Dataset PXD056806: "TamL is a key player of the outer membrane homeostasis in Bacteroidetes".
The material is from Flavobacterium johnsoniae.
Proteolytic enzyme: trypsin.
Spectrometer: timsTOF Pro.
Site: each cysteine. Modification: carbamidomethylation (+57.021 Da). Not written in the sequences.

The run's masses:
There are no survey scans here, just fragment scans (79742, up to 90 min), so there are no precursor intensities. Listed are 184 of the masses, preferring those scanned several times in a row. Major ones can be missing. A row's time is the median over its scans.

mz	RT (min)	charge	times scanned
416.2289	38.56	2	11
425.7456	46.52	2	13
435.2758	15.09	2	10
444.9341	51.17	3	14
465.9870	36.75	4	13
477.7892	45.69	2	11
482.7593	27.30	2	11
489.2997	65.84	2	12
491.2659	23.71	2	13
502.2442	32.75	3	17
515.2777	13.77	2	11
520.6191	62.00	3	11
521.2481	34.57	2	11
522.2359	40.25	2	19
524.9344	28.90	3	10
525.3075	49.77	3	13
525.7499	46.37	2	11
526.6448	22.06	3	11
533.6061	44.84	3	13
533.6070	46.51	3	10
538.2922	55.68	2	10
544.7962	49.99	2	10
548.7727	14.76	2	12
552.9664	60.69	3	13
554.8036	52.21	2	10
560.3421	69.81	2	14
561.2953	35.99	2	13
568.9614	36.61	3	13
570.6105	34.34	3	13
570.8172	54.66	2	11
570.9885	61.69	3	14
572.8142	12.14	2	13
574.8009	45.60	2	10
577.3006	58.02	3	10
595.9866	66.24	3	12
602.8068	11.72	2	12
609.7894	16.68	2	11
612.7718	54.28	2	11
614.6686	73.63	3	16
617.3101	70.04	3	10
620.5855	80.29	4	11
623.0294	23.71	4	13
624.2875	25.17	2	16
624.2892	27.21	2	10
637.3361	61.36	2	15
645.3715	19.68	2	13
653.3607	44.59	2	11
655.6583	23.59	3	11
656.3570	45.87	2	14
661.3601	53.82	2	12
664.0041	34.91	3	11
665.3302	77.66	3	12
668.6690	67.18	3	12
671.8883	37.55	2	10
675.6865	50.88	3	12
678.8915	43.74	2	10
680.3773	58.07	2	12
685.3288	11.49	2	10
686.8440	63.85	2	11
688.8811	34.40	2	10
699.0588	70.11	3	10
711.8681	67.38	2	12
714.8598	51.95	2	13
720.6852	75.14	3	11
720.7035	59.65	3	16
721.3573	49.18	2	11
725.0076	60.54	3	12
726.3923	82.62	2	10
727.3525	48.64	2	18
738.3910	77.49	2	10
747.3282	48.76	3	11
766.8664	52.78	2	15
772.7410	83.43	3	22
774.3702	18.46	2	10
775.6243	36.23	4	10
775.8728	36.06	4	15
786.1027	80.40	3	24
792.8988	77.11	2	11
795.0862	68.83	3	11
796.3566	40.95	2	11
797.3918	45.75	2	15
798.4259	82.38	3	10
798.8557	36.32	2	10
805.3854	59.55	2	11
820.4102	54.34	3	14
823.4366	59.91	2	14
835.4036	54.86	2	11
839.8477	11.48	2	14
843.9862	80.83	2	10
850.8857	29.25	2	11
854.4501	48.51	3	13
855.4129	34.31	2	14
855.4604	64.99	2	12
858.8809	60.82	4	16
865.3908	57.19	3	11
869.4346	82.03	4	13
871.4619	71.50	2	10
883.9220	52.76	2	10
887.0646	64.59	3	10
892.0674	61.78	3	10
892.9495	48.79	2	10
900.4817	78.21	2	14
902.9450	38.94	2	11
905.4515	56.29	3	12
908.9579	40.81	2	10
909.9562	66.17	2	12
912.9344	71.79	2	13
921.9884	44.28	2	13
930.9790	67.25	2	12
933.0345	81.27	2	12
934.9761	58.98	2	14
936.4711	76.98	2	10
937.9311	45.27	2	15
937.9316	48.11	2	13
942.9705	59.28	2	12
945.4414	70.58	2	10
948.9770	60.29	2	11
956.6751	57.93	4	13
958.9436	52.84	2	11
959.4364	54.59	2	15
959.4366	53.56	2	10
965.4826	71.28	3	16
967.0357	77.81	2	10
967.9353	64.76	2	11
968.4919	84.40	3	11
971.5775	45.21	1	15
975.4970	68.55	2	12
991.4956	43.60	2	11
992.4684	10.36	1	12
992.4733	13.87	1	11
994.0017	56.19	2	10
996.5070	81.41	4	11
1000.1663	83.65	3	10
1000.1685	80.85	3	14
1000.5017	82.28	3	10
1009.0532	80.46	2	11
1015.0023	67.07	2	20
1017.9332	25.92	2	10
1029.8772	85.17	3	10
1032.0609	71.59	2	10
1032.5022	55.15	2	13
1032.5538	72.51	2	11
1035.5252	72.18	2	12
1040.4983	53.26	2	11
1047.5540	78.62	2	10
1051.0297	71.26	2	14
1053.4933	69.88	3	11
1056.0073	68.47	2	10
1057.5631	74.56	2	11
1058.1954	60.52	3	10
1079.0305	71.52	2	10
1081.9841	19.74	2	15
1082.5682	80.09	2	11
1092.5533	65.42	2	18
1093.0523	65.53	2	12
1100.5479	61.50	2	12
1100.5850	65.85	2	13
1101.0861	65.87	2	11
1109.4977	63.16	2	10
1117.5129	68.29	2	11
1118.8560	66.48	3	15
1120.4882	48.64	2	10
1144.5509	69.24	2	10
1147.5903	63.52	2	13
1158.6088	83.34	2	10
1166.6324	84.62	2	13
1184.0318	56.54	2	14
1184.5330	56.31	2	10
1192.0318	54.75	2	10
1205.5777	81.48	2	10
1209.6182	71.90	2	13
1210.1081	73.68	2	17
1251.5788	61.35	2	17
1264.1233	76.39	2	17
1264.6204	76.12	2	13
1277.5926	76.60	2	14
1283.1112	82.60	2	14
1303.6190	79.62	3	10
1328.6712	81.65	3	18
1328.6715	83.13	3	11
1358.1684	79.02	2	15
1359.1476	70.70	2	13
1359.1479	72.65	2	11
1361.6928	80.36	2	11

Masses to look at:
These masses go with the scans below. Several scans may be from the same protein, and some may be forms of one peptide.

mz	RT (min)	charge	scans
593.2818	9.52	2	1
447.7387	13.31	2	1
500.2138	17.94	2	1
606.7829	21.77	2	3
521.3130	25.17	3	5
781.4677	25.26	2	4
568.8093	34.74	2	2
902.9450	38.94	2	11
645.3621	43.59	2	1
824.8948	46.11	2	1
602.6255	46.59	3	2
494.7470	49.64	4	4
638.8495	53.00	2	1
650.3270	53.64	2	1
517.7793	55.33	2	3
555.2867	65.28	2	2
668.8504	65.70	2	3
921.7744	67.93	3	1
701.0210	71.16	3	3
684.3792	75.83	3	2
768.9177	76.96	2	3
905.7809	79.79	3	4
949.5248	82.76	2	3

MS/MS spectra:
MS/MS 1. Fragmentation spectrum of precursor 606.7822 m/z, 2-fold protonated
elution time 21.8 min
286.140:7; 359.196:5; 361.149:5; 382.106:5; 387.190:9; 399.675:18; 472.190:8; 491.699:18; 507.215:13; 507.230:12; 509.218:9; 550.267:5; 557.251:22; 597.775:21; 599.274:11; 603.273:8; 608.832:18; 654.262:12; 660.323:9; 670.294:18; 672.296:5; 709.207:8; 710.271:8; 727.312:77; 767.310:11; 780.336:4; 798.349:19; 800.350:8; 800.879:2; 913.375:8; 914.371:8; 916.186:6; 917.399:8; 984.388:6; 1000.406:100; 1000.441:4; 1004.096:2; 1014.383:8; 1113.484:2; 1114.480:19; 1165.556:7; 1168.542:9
Fragment assignments: 507.230 y4+, 670.294 y5+, 727.312 y6+, 798.349 y7+, 399.675 y7++, 913.375 y8+, 1000.406 y9+, 1113.484 y10+, 557.251 y10++, 710.271 y6-NH3+, 491.699 y9-H2O++, 597.775 precursor-H2O++, 387.190 internal LSDA, 914.371 y8+ isotope
Ranking:
1. VLSDAGYCQ(+0.98)AK [95%]
From: Elongation factor Tu (tuf, A5FIJ9)

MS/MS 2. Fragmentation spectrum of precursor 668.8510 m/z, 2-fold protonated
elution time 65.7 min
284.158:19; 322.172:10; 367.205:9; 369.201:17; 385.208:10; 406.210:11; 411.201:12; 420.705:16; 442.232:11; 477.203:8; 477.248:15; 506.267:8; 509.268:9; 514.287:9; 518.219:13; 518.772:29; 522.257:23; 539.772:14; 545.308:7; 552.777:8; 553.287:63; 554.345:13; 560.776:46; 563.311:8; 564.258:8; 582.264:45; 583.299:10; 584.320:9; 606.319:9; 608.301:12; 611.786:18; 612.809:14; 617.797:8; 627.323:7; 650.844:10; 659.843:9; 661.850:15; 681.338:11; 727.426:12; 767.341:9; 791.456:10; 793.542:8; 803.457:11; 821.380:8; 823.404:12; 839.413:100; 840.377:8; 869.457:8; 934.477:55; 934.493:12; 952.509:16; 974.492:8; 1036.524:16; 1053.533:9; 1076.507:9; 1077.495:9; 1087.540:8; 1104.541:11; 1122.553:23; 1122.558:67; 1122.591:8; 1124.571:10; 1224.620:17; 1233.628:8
Fragment assignments: 582.264 y4+, 681.338 y5+, 839.413 y7+, 952.509 y8+, 1053.533 y9+, 1122.558 y10+, 284.158 b3+, 385.208 b4+, 564.258 y4-H2O+, 411.201 y7-H2O++, 934.477 y8-H2O+, 1036.524 y9-NH3+, 1104.541 y10-H2O+, 552.777 y10-H2O++, 367.205 b4-H2O+, 659.843 precursor-H2O++
Ranking:
1. LTS(-18.01)TITGVEMFR [40%]
2. LTSTIT(-18.01)GVEMFR [15%]
3. LTST(-18.01)ITGVEMFR [5%]
Positional isomers that this scan does not fully resolve.
From: Elongation factor Tu (tuf, A5FIJ9), if the peptide is right

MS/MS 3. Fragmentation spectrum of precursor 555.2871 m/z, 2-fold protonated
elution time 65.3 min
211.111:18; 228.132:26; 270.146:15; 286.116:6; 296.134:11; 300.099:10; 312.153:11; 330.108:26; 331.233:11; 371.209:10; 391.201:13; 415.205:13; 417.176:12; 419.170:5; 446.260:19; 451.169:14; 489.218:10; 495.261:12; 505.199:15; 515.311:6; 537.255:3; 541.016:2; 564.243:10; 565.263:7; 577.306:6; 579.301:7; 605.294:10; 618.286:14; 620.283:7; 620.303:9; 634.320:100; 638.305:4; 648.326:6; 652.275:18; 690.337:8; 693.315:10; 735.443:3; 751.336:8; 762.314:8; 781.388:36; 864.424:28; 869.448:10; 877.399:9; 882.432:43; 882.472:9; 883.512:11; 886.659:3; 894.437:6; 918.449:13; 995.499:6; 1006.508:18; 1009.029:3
Fragment assignments: 331.233 y3+, 446.260 y4+, 577.306 y5+, 634.320 y6+, 781.388 y7+, 391.201 y7++, 882.432 y8+, 228.132 b2+, 864.424 y8-H2O+, 211.111 b2-NH3+, 312.153 b3-NH3+, 762.314 b7-NH3+, 417.176 internal GMDL
Ranking:
1. NLTFGMDLAK [99%]
From: DNA-directed RNA polymerase subunit alpha (rpoA, A0A1J7BX58)

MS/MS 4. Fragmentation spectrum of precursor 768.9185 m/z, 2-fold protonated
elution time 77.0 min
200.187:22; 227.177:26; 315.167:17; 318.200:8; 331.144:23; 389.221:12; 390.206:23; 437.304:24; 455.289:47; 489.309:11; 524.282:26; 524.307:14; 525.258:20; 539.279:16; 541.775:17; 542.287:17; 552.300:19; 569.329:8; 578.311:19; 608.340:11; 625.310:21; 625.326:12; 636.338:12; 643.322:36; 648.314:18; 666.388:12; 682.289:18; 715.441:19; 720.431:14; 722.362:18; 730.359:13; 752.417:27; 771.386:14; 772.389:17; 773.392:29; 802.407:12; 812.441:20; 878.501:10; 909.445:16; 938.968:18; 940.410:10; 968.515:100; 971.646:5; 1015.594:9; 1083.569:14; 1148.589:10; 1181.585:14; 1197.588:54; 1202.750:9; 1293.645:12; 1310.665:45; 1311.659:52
Fragment assignments: 524.282 y4+, 625.326 y5+, 772.389 y6+, 968.515 y8+, 541.775 y9++, 1197.588 y10+, 1310.665 y11+, 227.177 b2+, 455.289 b4+, 569.329 b5+, 666.388 b6+, 1293.645 y11-NH3+, 552.300 b5-NH3+, 1311.659 y11+ isotope
Ranking:
1. IIIDNPVFTEFTK [99%]
From: Uncharacterized lipoprotein YddW, UPF0748 family (SAMN05444388_106142, A0A1M5Q0T9)

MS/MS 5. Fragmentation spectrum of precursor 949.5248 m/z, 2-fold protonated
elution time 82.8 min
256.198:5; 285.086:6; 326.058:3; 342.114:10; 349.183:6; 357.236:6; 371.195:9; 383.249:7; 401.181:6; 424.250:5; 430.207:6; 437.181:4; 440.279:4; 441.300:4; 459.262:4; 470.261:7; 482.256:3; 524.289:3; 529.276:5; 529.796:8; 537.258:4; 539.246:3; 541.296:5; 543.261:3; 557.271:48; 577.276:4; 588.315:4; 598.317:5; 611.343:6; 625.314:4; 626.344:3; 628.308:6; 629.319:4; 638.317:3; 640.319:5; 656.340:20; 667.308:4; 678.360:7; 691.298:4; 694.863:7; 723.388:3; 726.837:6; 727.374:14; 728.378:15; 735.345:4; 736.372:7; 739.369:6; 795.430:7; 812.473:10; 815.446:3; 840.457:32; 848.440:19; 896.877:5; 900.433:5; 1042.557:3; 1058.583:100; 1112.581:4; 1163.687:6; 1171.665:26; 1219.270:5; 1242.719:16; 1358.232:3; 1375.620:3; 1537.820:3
Fragment assignments: 349.183 y3+, 848.440 y8+, 1058.583 y10+, 529.796 y10++, 1171.665 y11+, 401.181 b3+, 557.271 b5+, 656.340 b6+, 727.374 b7+, 840.457 b8+, 1163.687 b11+, 529.276 a5+, 371.195 internal DGVV
Ranking:
1. VWDGVVALPIIGTLDSSR [90%]
From: Anti-sigma-factor antagonist (Fjoh_3137, A5FF71)

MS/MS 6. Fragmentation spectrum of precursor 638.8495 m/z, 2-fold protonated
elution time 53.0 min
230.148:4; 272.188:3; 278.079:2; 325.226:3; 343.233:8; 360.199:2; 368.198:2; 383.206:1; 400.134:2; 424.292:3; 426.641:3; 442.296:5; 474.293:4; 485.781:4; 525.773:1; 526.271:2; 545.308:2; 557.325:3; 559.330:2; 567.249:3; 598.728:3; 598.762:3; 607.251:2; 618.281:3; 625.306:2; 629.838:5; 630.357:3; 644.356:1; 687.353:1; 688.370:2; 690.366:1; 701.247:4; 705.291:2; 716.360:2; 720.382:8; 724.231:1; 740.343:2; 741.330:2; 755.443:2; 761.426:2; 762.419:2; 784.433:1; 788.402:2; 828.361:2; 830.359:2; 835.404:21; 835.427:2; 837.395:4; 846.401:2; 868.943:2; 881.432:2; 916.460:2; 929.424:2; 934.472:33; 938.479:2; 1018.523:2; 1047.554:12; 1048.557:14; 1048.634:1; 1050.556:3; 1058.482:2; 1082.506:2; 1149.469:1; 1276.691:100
Fragment assignments: 720.382 y6+, 835.404 y7+, 934.472 y8+, 1047.554 y9+, 230.148 b2+, 343.233 b3+, 442.296 b4+, 557.325 b5+, 688.370 b6+, 916.460 y8-H2O+, 325.226 b3-H2O+, 424.292 b4-H2O+, 629.838 precursor-H2O++, 1276.691 precursor+, 1048.557 y9+ isotope
Ranking:
1. TKLVDMDLSVR [99%]
From: DNA-directed RNA polymerase subunit alpha (rpoA, A0A1J7BX58)

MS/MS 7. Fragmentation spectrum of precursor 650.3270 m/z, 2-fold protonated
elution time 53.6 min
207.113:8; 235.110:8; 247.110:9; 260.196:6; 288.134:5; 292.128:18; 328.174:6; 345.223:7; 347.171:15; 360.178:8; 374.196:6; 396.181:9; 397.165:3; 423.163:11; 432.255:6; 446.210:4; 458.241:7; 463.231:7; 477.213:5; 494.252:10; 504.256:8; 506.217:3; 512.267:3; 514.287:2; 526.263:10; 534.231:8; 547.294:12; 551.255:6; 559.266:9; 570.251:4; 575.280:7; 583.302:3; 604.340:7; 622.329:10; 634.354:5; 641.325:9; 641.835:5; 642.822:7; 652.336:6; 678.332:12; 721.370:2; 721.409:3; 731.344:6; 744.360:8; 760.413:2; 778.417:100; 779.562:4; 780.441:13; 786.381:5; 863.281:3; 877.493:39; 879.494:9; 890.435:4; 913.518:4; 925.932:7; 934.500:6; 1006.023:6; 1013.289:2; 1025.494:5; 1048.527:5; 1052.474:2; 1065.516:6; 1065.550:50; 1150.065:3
Fragment assignments: 345.223 y3+, 622.329 y5+, 721.409 y6+, 778.417 y7+, 877.493 y8+, 1065.550 y10+, 235.110 b2+, 292.128 b3+, 423.163 b4+, 678.332 b7+, 1048.527 y10-NH3+, 207.113 a2+, 641.325 precursor-H2O++
Ranking:
1. YAGMVGVYNGIR [99%]
From: Saccharopine dehydrogenase [NAD(+), L-lysine-forming] (Fjoh_4787, A5FAH7)

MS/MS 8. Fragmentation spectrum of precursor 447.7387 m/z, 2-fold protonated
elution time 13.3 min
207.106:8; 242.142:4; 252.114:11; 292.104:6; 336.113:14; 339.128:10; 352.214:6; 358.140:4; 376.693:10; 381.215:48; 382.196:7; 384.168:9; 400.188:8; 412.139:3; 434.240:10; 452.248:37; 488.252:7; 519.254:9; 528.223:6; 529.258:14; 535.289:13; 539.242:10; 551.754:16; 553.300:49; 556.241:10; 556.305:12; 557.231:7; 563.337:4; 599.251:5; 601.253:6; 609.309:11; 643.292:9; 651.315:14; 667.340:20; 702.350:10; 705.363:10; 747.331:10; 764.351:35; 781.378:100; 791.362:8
Fragment assignments: 381.215 y3+, 452.248 y4+, 553.300 y5+, 667.340 y6+, 781.378 y7+, 434.240 y4-H2O+, 535.289 y5-H2O+, 764.351 y7-NH3+, 382.196 y7-H2O++
Ranking:
1. INNTASFK [99%]
From: Probable membrane transporter protein (SAMN05444388_101438, A0A1M5GJA8)

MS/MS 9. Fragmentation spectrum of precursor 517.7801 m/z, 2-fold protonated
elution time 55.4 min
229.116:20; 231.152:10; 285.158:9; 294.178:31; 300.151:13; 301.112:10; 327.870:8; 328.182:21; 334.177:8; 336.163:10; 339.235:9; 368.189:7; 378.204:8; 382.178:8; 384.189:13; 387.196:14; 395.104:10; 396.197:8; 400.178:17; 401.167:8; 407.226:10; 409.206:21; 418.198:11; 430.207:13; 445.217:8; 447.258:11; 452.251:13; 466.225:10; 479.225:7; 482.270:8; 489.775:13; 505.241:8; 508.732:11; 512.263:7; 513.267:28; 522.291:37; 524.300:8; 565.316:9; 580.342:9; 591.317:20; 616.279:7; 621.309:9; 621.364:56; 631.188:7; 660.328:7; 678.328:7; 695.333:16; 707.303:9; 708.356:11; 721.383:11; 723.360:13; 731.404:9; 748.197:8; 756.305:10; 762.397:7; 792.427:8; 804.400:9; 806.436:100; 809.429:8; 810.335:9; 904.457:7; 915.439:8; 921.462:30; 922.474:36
Fragment assignments: 294.178 y2+, 409.206 y3+, 522.291 y4+, 621.364 y5+, 806.436 y7+, 921.462 y8+, 229.116 b2+, 513.267 b5+, 731.404 y6-H2O+, 723.360 b7-H2O+, 301.112 internal DGQ, 400.178 internal DGQV
Ranking:
1. LDGQVLDFK [50%]
2. IDGQVLDFK [50%]
The sequence fits with Ile and with Leu.
From: Saccharopine dehydrogenase [NAD(+), L-lysine-forming] (Fjoh_4787, A5FAH7)

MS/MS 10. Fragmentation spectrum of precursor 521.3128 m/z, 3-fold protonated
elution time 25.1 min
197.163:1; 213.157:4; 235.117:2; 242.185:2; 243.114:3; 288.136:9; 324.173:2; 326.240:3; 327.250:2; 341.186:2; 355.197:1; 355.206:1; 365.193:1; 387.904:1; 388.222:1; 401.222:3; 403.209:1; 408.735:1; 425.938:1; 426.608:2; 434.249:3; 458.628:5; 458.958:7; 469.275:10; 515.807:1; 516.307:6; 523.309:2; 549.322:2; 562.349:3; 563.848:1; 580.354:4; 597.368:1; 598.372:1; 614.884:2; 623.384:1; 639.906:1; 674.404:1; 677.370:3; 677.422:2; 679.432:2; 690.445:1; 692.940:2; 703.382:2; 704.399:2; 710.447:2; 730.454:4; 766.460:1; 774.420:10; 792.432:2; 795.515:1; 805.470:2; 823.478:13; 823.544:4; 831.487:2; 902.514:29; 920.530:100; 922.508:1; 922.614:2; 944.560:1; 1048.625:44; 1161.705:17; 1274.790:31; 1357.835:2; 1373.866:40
Fragment assignments: 355.206 y3+, 580.354 y5+, 679.432 y6+, 766.460 y7+, 823.478 y8+, 920.530 y9+, 1048.625 y10+, 1161.705 y11+, 1274.790 y12+, 1373.866 y13+, 458.628 y13+++, 288.136 b3+, 401.222 b4+, 434.249 y4-H2O+, 805.470 y8-H2O+, 902.514 y9-H2O+, 515.807 y10-H2O++, 516.307 y10-NH3++, 213.157 internal VI, 235.117 internal PH, 242.185 internal IK, 469.275 internal PGSVK, 458.958 y13+++ isotope
Ranking:
1. GMVIIKPGSVKPHAK [99%]
From: Elongation factor Tu (tuf, A5FIJ9)

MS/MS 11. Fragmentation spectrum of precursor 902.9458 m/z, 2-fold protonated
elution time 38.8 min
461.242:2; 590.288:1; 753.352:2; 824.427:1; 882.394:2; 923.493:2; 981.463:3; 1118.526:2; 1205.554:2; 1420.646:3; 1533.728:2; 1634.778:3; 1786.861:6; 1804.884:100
Fragment assignments: 461.242 y4+, 590.288 y5+, 753.352 y6+, 882.394 y7+, 981.463 y8+, 1118.526 y9+, 1205.554 y10+, 1420.646 y12+, 1533.728 y13+, 1634.778 y14+, 824.427 b8+, 923.493 b9+, 1804.884 precursor+
Ranking:
1. GITINTSHVEYETANR [99%]
From: Elongation factor Tu (tuf, A5FIJ9)

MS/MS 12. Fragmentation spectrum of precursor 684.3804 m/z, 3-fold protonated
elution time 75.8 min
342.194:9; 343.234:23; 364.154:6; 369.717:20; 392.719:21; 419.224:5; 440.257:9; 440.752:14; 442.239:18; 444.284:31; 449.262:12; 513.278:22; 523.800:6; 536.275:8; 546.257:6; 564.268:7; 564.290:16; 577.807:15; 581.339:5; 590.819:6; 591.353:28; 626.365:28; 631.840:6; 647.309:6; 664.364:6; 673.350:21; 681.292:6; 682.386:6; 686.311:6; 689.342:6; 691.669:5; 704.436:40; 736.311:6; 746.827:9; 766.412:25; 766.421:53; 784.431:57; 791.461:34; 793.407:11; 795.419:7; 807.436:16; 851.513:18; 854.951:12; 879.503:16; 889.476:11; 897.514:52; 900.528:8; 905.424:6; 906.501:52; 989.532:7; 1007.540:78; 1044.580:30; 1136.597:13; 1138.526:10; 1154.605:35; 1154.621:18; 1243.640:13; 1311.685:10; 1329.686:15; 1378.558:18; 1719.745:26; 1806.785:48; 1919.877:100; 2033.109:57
Fragment assignments: 343.234 y3+, 444.284 y4+, 591.353 y5+, 704.436 y6+, 791.461 y7+, 906.501 y8+, 1007.540 y9+, 1154.605 y10+, 577.807 y10++, 442.239 b4+, 513.278 b5+, 626.365 b6+, 342.194 b7++, 784.431 b8+, 392.719 b8++, 897.514 b9+, 449.262 b9++, 1044.580 b10+, 854.951 b16++, 889.476 y8-NH3+, 989.532 y9-H2O+, 1136.597 y10-H2O+, 766.421 b8-H2O+, 879.503 b9-H2O+, 440.257 b9-H2O++, 440.752 b9-NH3++, 1243.640 b12-NH3+, 1329.686 b13-H2O+, 795.419 b15-H2O++
Ranking:
1. KQNAAIGTIFTDSIFTPVK [99%]
From: DNA-directed RNA polymerase subunit alpha (rpoA, A0A1J7BX58)

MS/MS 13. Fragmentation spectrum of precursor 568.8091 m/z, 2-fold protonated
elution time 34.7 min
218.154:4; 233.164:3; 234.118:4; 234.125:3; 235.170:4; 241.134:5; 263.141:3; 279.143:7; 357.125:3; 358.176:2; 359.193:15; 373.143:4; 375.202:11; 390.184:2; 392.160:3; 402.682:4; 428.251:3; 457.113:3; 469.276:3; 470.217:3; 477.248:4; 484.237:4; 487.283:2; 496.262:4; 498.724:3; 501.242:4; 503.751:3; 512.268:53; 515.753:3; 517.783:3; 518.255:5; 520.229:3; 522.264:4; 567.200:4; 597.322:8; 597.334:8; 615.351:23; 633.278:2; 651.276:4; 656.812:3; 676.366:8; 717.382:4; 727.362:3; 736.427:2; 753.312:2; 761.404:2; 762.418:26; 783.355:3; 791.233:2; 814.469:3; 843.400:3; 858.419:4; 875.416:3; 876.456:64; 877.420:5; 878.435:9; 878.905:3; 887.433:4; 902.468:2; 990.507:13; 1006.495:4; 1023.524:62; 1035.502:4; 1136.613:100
Fragment assignments: 359.193 y3+, 487.283 y4+, 615.351 y5+, 762.418 y6+, 876.456 y7+, 1023.524 y8+, 512.268 y8++, 375.202 b3+, 522.264 b4+, 990.507 b8+, 469.276 y4-H2O+, 597.334 y5-H2O+, 1006.495 y8-NH3+, 503.751 y8-NH3++, 358.176 b3-NH3+, 761.404 b6-NH3+, 233.164 a2+, 1136.613 precursor+
Ranking:
1. IFNFQKPDK [99%]
From: DNA-directed RNA polymerase subunit alpha (rpoA, A0A1J7BX58)

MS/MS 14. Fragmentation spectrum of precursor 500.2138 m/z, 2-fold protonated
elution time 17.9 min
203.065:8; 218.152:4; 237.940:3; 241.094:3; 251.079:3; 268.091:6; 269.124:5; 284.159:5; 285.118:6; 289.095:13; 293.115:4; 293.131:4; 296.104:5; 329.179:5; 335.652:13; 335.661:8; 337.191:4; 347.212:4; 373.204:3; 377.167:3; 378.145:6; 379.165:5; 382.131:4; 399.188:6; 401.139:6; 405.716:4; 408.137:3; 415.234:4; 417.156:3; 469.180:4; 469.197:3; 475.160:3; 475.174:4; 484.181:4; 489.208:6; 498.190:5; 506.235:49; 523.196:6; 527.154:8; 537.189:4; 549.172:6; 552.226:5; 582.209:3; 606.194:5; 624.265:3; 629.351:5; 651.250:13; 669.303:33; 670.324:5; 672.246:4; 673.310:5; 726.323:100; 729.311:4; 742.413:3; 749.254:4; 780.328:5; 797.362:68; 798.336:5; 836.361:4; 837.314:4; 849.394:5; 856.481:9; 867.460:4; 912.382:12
Fragment assignments: 218.152 y2+, 506.235 y4+, 669.303 y5+, 726.323 y6+, 797.362 y7+, 399.188 y7++, 912.382 y8+, 203.065 b2+, 329.179 y3-NH3+, 489.208 y4-NH3+, 780.328 y7-NH3+, 289.095 internal CQ, 523.196 internal YCQA
Ranking:
1. SDAGYCQAK [99%]
From: Elongation factor Tu (tuf, A5FIJ9)

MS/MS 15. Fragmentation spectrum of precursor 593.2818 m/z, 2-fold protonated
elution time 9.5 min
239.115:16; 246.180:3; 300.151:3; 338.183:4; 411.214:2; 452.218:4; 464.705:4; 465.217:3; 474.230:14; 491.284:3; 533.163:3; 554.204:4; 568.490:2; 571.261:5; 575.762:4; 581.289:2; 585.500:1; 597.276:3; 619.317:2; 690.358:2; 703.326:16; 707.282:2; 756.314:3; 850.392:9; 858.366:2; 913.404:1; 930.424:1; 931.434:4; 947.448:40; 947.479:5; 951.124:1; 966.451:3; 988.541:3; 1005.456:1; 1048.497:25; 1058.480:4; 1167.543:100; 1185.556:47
Fragment assignments: 338.183 y2+, 452.218 y3+, 703.326 y5+, 850.392 y6+, 947.448 y7+, 474.230 y7++, 1048.497 y8+, 239.115 b2+, 930.424 y7-NH3+, 465.217 b4-H2O+, 1185.556 precursor+
Ranking:
1. HTPFHNNYR [99%]
From: Elongation factor Tu (tuf, A5FIJ9)

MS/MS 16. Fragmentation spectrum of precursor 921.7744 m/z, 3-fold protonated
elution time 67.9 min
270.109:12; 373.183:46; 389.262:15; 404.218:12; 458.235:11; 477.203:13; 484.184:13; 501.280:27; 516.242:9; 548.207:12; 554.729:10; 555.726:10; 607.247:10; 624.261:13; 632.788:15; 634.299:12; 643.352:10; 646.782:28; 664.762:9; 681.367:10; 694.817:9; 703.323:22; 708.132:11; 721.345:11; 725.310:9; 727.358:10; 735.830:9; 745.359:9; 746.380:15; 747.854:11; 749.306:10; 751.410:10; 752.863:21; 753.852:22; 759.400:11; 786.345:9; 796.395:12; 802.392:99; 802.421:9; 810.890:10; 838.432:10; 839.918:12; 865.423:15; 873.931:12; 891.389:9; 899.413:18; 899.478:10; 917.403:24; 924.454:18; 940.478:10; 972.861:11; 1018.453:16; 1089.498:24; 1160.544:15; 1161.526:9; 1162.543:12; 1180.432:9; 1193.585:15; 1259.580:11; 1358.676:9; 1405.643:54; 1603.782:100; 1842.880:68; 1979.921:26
Fragment assignments: 404.218 y3+, 501.280 y4+, 745.359 y6+, 373.183 y6++, 802.392 y7+, 917.403 y8+, 1018.453 y9+, 1089.498 y10+, 1160.544 y11+, 1259.580 y12+, 1358.676 y13+, 1405.643 b14+, 1603.782 b16+, 681.367 y6-CH4SO+, 727.358 y6-H2O+, 899.413 y8-H2O+, 270.109 internal DGP
Ranking:
1. NMVTGAAQM(+31.99)DGAILVVAATDGPM(+15.99)PQTR [25%]
2. NM(+31.99)VTGAAQMDGAILVVAATDGPM(+15.99)PQTR [10%]
Positional isomers that this scan does not fully resolve.
From: Elongation factor Tu (tuf, A5FIJ9), if the peptide is right

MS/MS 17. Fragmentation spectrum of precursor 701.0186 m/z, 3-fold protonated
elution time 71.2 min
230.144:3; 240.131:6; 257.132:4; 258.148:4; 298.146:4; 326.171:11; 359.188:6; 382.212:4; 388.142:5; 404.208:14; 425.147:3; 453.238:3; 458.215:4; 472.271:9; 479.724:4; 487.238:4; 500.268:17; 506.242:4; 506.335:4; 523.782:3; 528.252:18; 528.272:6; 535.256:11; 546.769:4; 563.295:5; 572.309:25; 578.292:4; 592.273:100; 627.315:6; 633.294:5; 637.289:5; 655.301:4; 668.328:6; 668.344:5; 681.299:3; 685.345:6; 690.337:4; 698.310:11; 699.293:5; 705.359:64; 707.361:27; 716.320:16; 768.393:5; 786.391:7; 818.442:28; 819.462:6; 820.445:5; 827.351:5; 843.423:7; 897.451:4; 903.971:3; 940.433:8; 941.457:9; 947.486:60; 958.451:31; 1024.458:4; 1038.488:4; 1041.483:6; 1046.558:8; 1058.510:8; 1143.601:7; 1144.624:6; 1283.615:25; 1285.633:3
Fragment assignments: 404.208 y4+, 535.256 y5+, 592.273 y6+, 705.359 y7+, 818.442 y8+, 947.486 y9+, 1046.558 y10+, 523.782 y10++, 1143.601 y11+, 572.309 y11++, 500.268 b5+, 685.345 b7+, 786.391 b8+, 843.423 b9+, 958.451 b10+, 1283.615 b13+, 258.148 y2-H2O+, 563.295 y11-H2O++, 326.171 b3-H2O+, 668.328 b7-NH3+, 768.393 b8-H2O+, 940.433 b10-H2O+, 1038.488 b11-NH3+
Ranking:
1. IETGVANTGDPVEIIGMGAEK [99%]
From: Elongation factor Tu (tuf, A5FIJ9)

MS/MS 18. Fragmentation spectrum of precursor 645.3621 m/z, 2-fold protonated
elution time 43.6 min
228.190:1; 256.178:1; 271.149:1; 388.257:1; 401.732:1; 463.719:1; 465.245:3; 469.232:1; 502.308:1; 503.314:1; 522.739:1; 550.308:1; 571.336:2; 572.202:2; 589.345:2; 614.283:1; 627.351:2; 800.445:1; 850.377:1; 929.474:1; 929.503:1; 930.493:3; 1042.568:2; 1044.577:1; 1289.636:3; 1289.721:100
Fragment assignments: 256.178 b2+, 502.308 b4+, 589.345 b5+, 800.445 b7+, 929.474 b8+, 465.245 b8++, 1042.568 b9+, 571.336 b5-H2O+, 1289.721 precursor+
Ranking:
1. RVVFSPNELTK [90%]
From: Saccharopine dehydrogenase [NAD(+), L-lysine-forming] (Fjoh_4787, A5FAH7)

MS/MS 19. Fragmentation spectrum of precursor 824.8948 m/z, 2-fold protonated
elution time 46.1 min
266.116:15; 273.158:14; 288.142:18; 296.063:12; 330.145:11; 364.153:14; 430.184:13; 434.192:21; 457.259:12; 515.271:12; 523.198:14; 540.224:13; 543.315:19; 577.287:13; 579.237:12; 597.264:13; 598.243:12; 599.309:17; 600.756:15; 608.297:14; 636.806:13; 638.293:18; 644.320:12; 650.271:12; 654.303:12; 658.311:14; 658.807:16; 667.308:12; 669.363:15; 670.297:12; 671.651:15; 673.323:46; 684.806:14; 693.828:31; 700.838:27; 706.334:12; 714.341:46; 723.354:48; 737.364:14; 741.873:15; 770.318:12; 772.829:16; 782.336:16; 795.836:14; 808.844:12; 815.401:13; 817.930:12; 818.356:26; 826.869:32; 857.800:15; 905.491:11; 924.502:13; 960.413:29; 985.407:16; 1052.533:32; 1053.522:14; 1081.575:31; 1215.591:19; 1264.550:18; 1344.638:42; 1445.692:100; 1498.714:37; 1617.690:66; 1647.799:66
Fragment assignments: 434.192 y4+, 1264.550 y11+, 1052.533 b10+, 1215.591 b11+, 608.297 b11++, 1344.638 b12+, 1445.692 b13+, 723.354 b13++, 579.237 y5-H2O+, 669.363 b7-H2O+, 905.491 b9-H2O+, 599.309 b11-H2O++, 714.341 b13-H2O++, 1498.714 b14-H2O+
Ranking:
1. GITINTSHVEYETAN [45%]
From: Elongation factor Tu (tuf, A5FIJ9), if the peptide is right

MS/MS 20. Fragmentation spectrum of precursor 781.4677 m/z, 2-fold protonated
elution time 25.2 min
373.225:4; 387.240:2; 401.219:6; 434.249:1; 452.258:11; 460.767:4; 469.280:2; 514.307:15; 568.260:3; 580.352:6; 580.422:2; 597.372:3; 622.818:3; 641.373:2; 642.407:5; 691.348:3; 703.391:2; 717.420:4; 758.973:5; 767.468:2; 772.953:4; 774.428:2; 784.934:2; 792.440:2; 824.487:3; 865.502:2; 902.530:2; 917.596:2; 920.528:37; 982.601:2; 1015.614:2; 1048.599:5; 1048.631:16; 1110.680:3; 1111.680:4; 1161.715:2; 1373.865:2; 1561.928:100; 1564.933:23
The same neutral mass as scan 10, at another charge and at about the same time. Recurring here: that scan's b4+, y5+, y9+, y10+, y11+ and y13+.
Fragment assignments: 452.258 y4+, 580.352 y5+, 920.528 y9+, 460.767 y9++, 1048.631 y10+, 1161.715 y11+, 1373.865 y13+, 401.219 b4+, 514.307 b5+, 642.407 b6+, 1110.680 b11+, 434.249 y4-H2O+, 902.530 y9-H2O+, 865.502 b9-H2O+, 373.225 a4+, 772.953 precursor-NH3++, 1561.928 precursor+, 469.280 internal PGSVK, 1111.680 b11+ isotope
Ranking:
1. GMVIIKPGSVKPHAK [90%]
From: Elongation factor Tu (tuf, A5FIJ9)

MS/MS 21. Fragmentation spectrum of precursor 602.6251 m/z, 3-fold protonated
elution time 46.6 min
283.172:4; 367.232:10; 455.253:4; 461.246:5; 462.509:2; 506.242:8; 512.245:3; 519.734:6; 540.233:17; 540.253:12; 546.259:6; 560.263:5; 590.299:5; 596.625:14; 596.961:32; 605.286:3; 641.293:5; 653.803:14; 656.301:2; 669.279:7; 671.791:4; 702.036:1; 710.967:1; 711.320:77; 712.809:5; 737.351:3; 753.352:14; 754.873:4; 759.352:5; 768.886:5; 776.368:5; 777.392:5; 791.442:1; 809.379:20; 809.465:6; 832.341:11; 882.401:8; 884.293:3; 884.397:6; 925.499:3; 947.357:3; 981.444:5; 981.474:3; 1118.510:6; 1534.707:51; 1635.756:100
Relative to scan 11, the neutral mass is about 0.98 Da heavier. Shared peaks include scan 11's y4+, y5+, y6+, y7+, y8+ and y9+. Shifted by that mass: that scan's y13+ to 1534.707, y14+ to 1635.756.
Fragment assignments: 461.246 y4+, 590.299 y5+, 753.352 y6+, 882.401 y7+, 981.474 y8+, 1118.510 y9+, 653.803 y11++, 711.320 y12++, 1534.707 y13+, 512.245 y13+++, 1635.756 y14+, 759.352 b14++, 809.379 y14-H2O++, 367.232 b4-H2O+, 596.625 precursor-H2O+++, 596.961 precursor-NH3+++
Ranking:
1. GITIN(+0.98)TSHVEYETANR [99%]
From: Elongation factor Tu (tuf, A5FIJ9)

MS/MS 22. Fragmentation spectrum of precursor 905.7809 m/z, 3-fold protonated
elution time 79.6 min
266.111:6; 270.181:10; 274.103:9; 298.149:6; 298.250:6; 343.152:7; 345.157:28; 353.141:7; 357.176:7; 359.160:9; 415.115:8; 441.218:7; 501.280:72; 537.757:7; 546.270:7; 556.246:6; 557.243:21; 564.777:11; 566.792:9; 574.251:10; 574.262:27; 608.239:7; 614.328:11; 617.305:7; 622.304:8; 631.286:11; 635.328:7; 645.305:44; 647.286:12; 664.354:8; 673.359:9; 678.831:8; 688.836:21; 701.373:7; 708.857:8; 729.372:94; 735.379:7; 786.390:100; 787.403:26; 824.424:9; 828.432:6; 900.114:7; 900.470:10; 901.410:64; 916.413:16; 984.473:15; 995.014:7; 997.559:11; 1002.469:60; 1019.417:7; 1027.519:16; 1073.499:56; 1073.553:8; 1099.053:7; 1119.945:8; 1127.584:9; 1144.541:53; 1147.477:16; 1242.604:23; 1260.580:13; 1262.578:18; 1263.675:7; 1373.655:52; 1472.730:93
Fragment assignments: 501.280 y4+, 729.372 y6+, 786.390 y7+, 901.410 y8+, 1002.469 y9+, 1073.499 y10+, 1144.541 y11+, 622.304 y12++, 345.157 b3+, 574.262 b6+, 645.305 b7+, 1019.417 b10+, 1147.477 b12+, 1260.580 b13+, 1373.655 b14+, 1472.730 b15+, 984.473 y9-H2O+, 1027.519 y20-NH3++, 556.246 b6-H2O+, 557.243 b6-NH3+, 546.270 a6+, 617.305 a7+, 900.114 precursor-NH3+++, 270.181 internal VVA, 274.103 internal TDG, 357.176 internal DGAI
Ranking:
1. NMVTGAAQMDGAILVVAATDGPMPQTR [99%]
From: Elongation factor Tu (tuf, A5FIJ9)

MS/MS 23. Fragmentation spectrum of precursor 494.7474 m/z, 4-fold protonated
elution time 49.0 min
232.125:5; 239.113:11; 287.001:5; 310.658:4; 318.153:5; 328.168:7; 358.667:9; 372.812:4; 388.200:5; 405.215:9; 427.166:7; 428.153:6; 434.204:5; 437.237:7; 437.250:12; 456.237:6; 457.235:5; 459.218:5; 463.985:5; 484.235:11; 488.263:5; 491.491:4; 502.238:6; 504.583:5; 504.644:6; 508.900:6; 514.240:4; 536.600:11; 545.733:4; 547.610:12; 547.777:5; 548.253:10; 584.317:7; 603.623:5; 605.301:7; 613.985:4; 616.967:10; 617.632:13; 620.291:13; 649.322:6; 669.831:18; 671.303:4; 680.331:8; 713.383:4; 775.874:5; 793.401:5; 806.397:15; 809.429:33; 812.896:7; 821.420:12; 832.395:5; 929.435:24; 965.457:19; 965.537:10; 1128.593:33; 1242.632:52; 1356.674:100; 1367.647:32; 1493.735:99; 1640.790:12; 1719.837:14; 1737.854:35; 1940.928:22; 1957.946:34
Against scan 15, the neutral mass is about 790.41 Da heavier. The peaks in common include scan 15's b2+. Shifted by that mass: that scan's y2+ to 1128.593 (y8+ here), y3+ to 1242.632 (y9+ here), y5+ to 1493.735 (y11+ here), y6+ to 1640.790 (y12+ here), y7+ to 1737.854 (y13+ here).
Fragment assignments: 437.250 y3+, 584.317 y4+, 809.429 y6+, 405.215 y6++, 965.537 y7+, 1128.593 y8+, 1242.632 y9+, 1356.674 y10+, 1493.735 y11+, 1640.790 y12+, 547.610 y12+++, 1737.854 y13+, 239.113 b2+, 620.291 b5+, 318.153 b3-H2O+, 358.667 b6-H2O++, 548.253 internal NNYR
Ranking:
1. HTPFHNNYRPQFYVR [99%]
From: Elongation factor Tu (tuf, A5FIJ9)

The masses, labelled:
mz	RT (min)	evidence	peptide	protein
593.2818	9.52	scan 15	HTPFHNNYR	tuf
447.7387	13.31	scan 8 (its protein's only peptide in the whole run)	INNTASFK	Probable membrane transporter protein (A0A1M5GJA8) (rests on one peptide)
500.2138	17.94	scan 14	SDAGYCQAK	tuf
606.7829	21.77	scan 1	VLSDAGYCQ(+0.98)AK	tuf
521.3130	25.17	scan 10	GMVIIKPGSVKPHAK	tuf
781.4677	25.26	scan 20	GMVIIKPGSVKPHAK	tuf
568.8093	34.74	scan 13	IFNFQKPDK	rpoA
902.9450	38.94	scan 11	GITINTSHVEYETANR	tuf
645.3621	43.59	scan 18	RVVFSPNELTK	Saccharopine dehydrogenase [NAD(+), L-lysine-forming] (A5FAH7)
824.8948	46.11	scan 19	GITINTSHVEYETAN (only a guess)	tuf, if the peptide is right
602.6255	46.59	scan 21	GITIN(+0.98)TSHVEYETANR	tuf
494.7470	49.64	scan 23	HTPFHNNYRPQFYVR	tuf
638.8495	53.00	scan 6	TKLVDMDLSVR	rpoA
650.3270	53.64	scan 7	YAGMVGVYNGIR	Saccharopine dehydrogenase [NAD(+), L-lysine-forming] (A5FAH7)
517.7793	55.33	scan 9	LDGQVLDFK (I or L uncertain)	Saccharopine dehydrogenase [NAD(+), L-lysine-forming] (A5FAH7)
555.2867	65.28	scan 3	NLTFGMDLAK	rpoA
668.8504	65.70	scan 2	LTS(-18.01)TITGVEMFR (only a guess)	tuf, if the peptide is right
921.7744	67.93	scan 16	NMVTGAAQM(+31.99)DGAILVVAATDGPM(+15.99)PQTR (only a guess)	tuf, if the peptide is right
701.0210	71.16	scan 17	IETGVANTGDPVEIIGMGAEK	tuf
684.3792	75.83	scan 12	KQNAAIGTIFTDSIFTPVK	rpoA
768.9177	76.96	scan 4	IIIDNPVFTEFTK	Uncharacterized lipoprotein YddW, UPF0748 family (A0A1M5Q0T9)
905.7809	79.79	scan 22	NMVTGAAQMDGAILVVAATDGPMPQTR	tuf
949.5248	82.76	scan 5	VWDGVVALPIIGTLDSSR	Anti-sigma-factor antagonist (A5FF71)

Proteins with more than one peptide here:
- Scans 1, 10, 11, 14, 15, 17, 20, 21, 22 and 23: 8 peptides of Elongation factor Tu (tuf, A5FIJ9). These scans cover residues 35-45, 60-75, 91-117, 232-252, 291-305 and 321-335 of its 395 residues. Scans 2, 16 and 19 may belong here too.
- Scans 3, 6, 12 and 13: 4 peptides of DNA-directed RNA polymerase subunit alpha (rpoA, A0A1J7BX58). These scans cover residues 3-11, 160-178, 259-269 and 315-324 of its 330 residues.
- Scans 7, 9 and 18: 3 peptides of Saccharopine dehydrogenase [NAD(+), L-lysine-forming] (Fjoh_4787, A5FAH7). These scans cover residues 16-26, 132-143 and 231-239 of its 400 residues.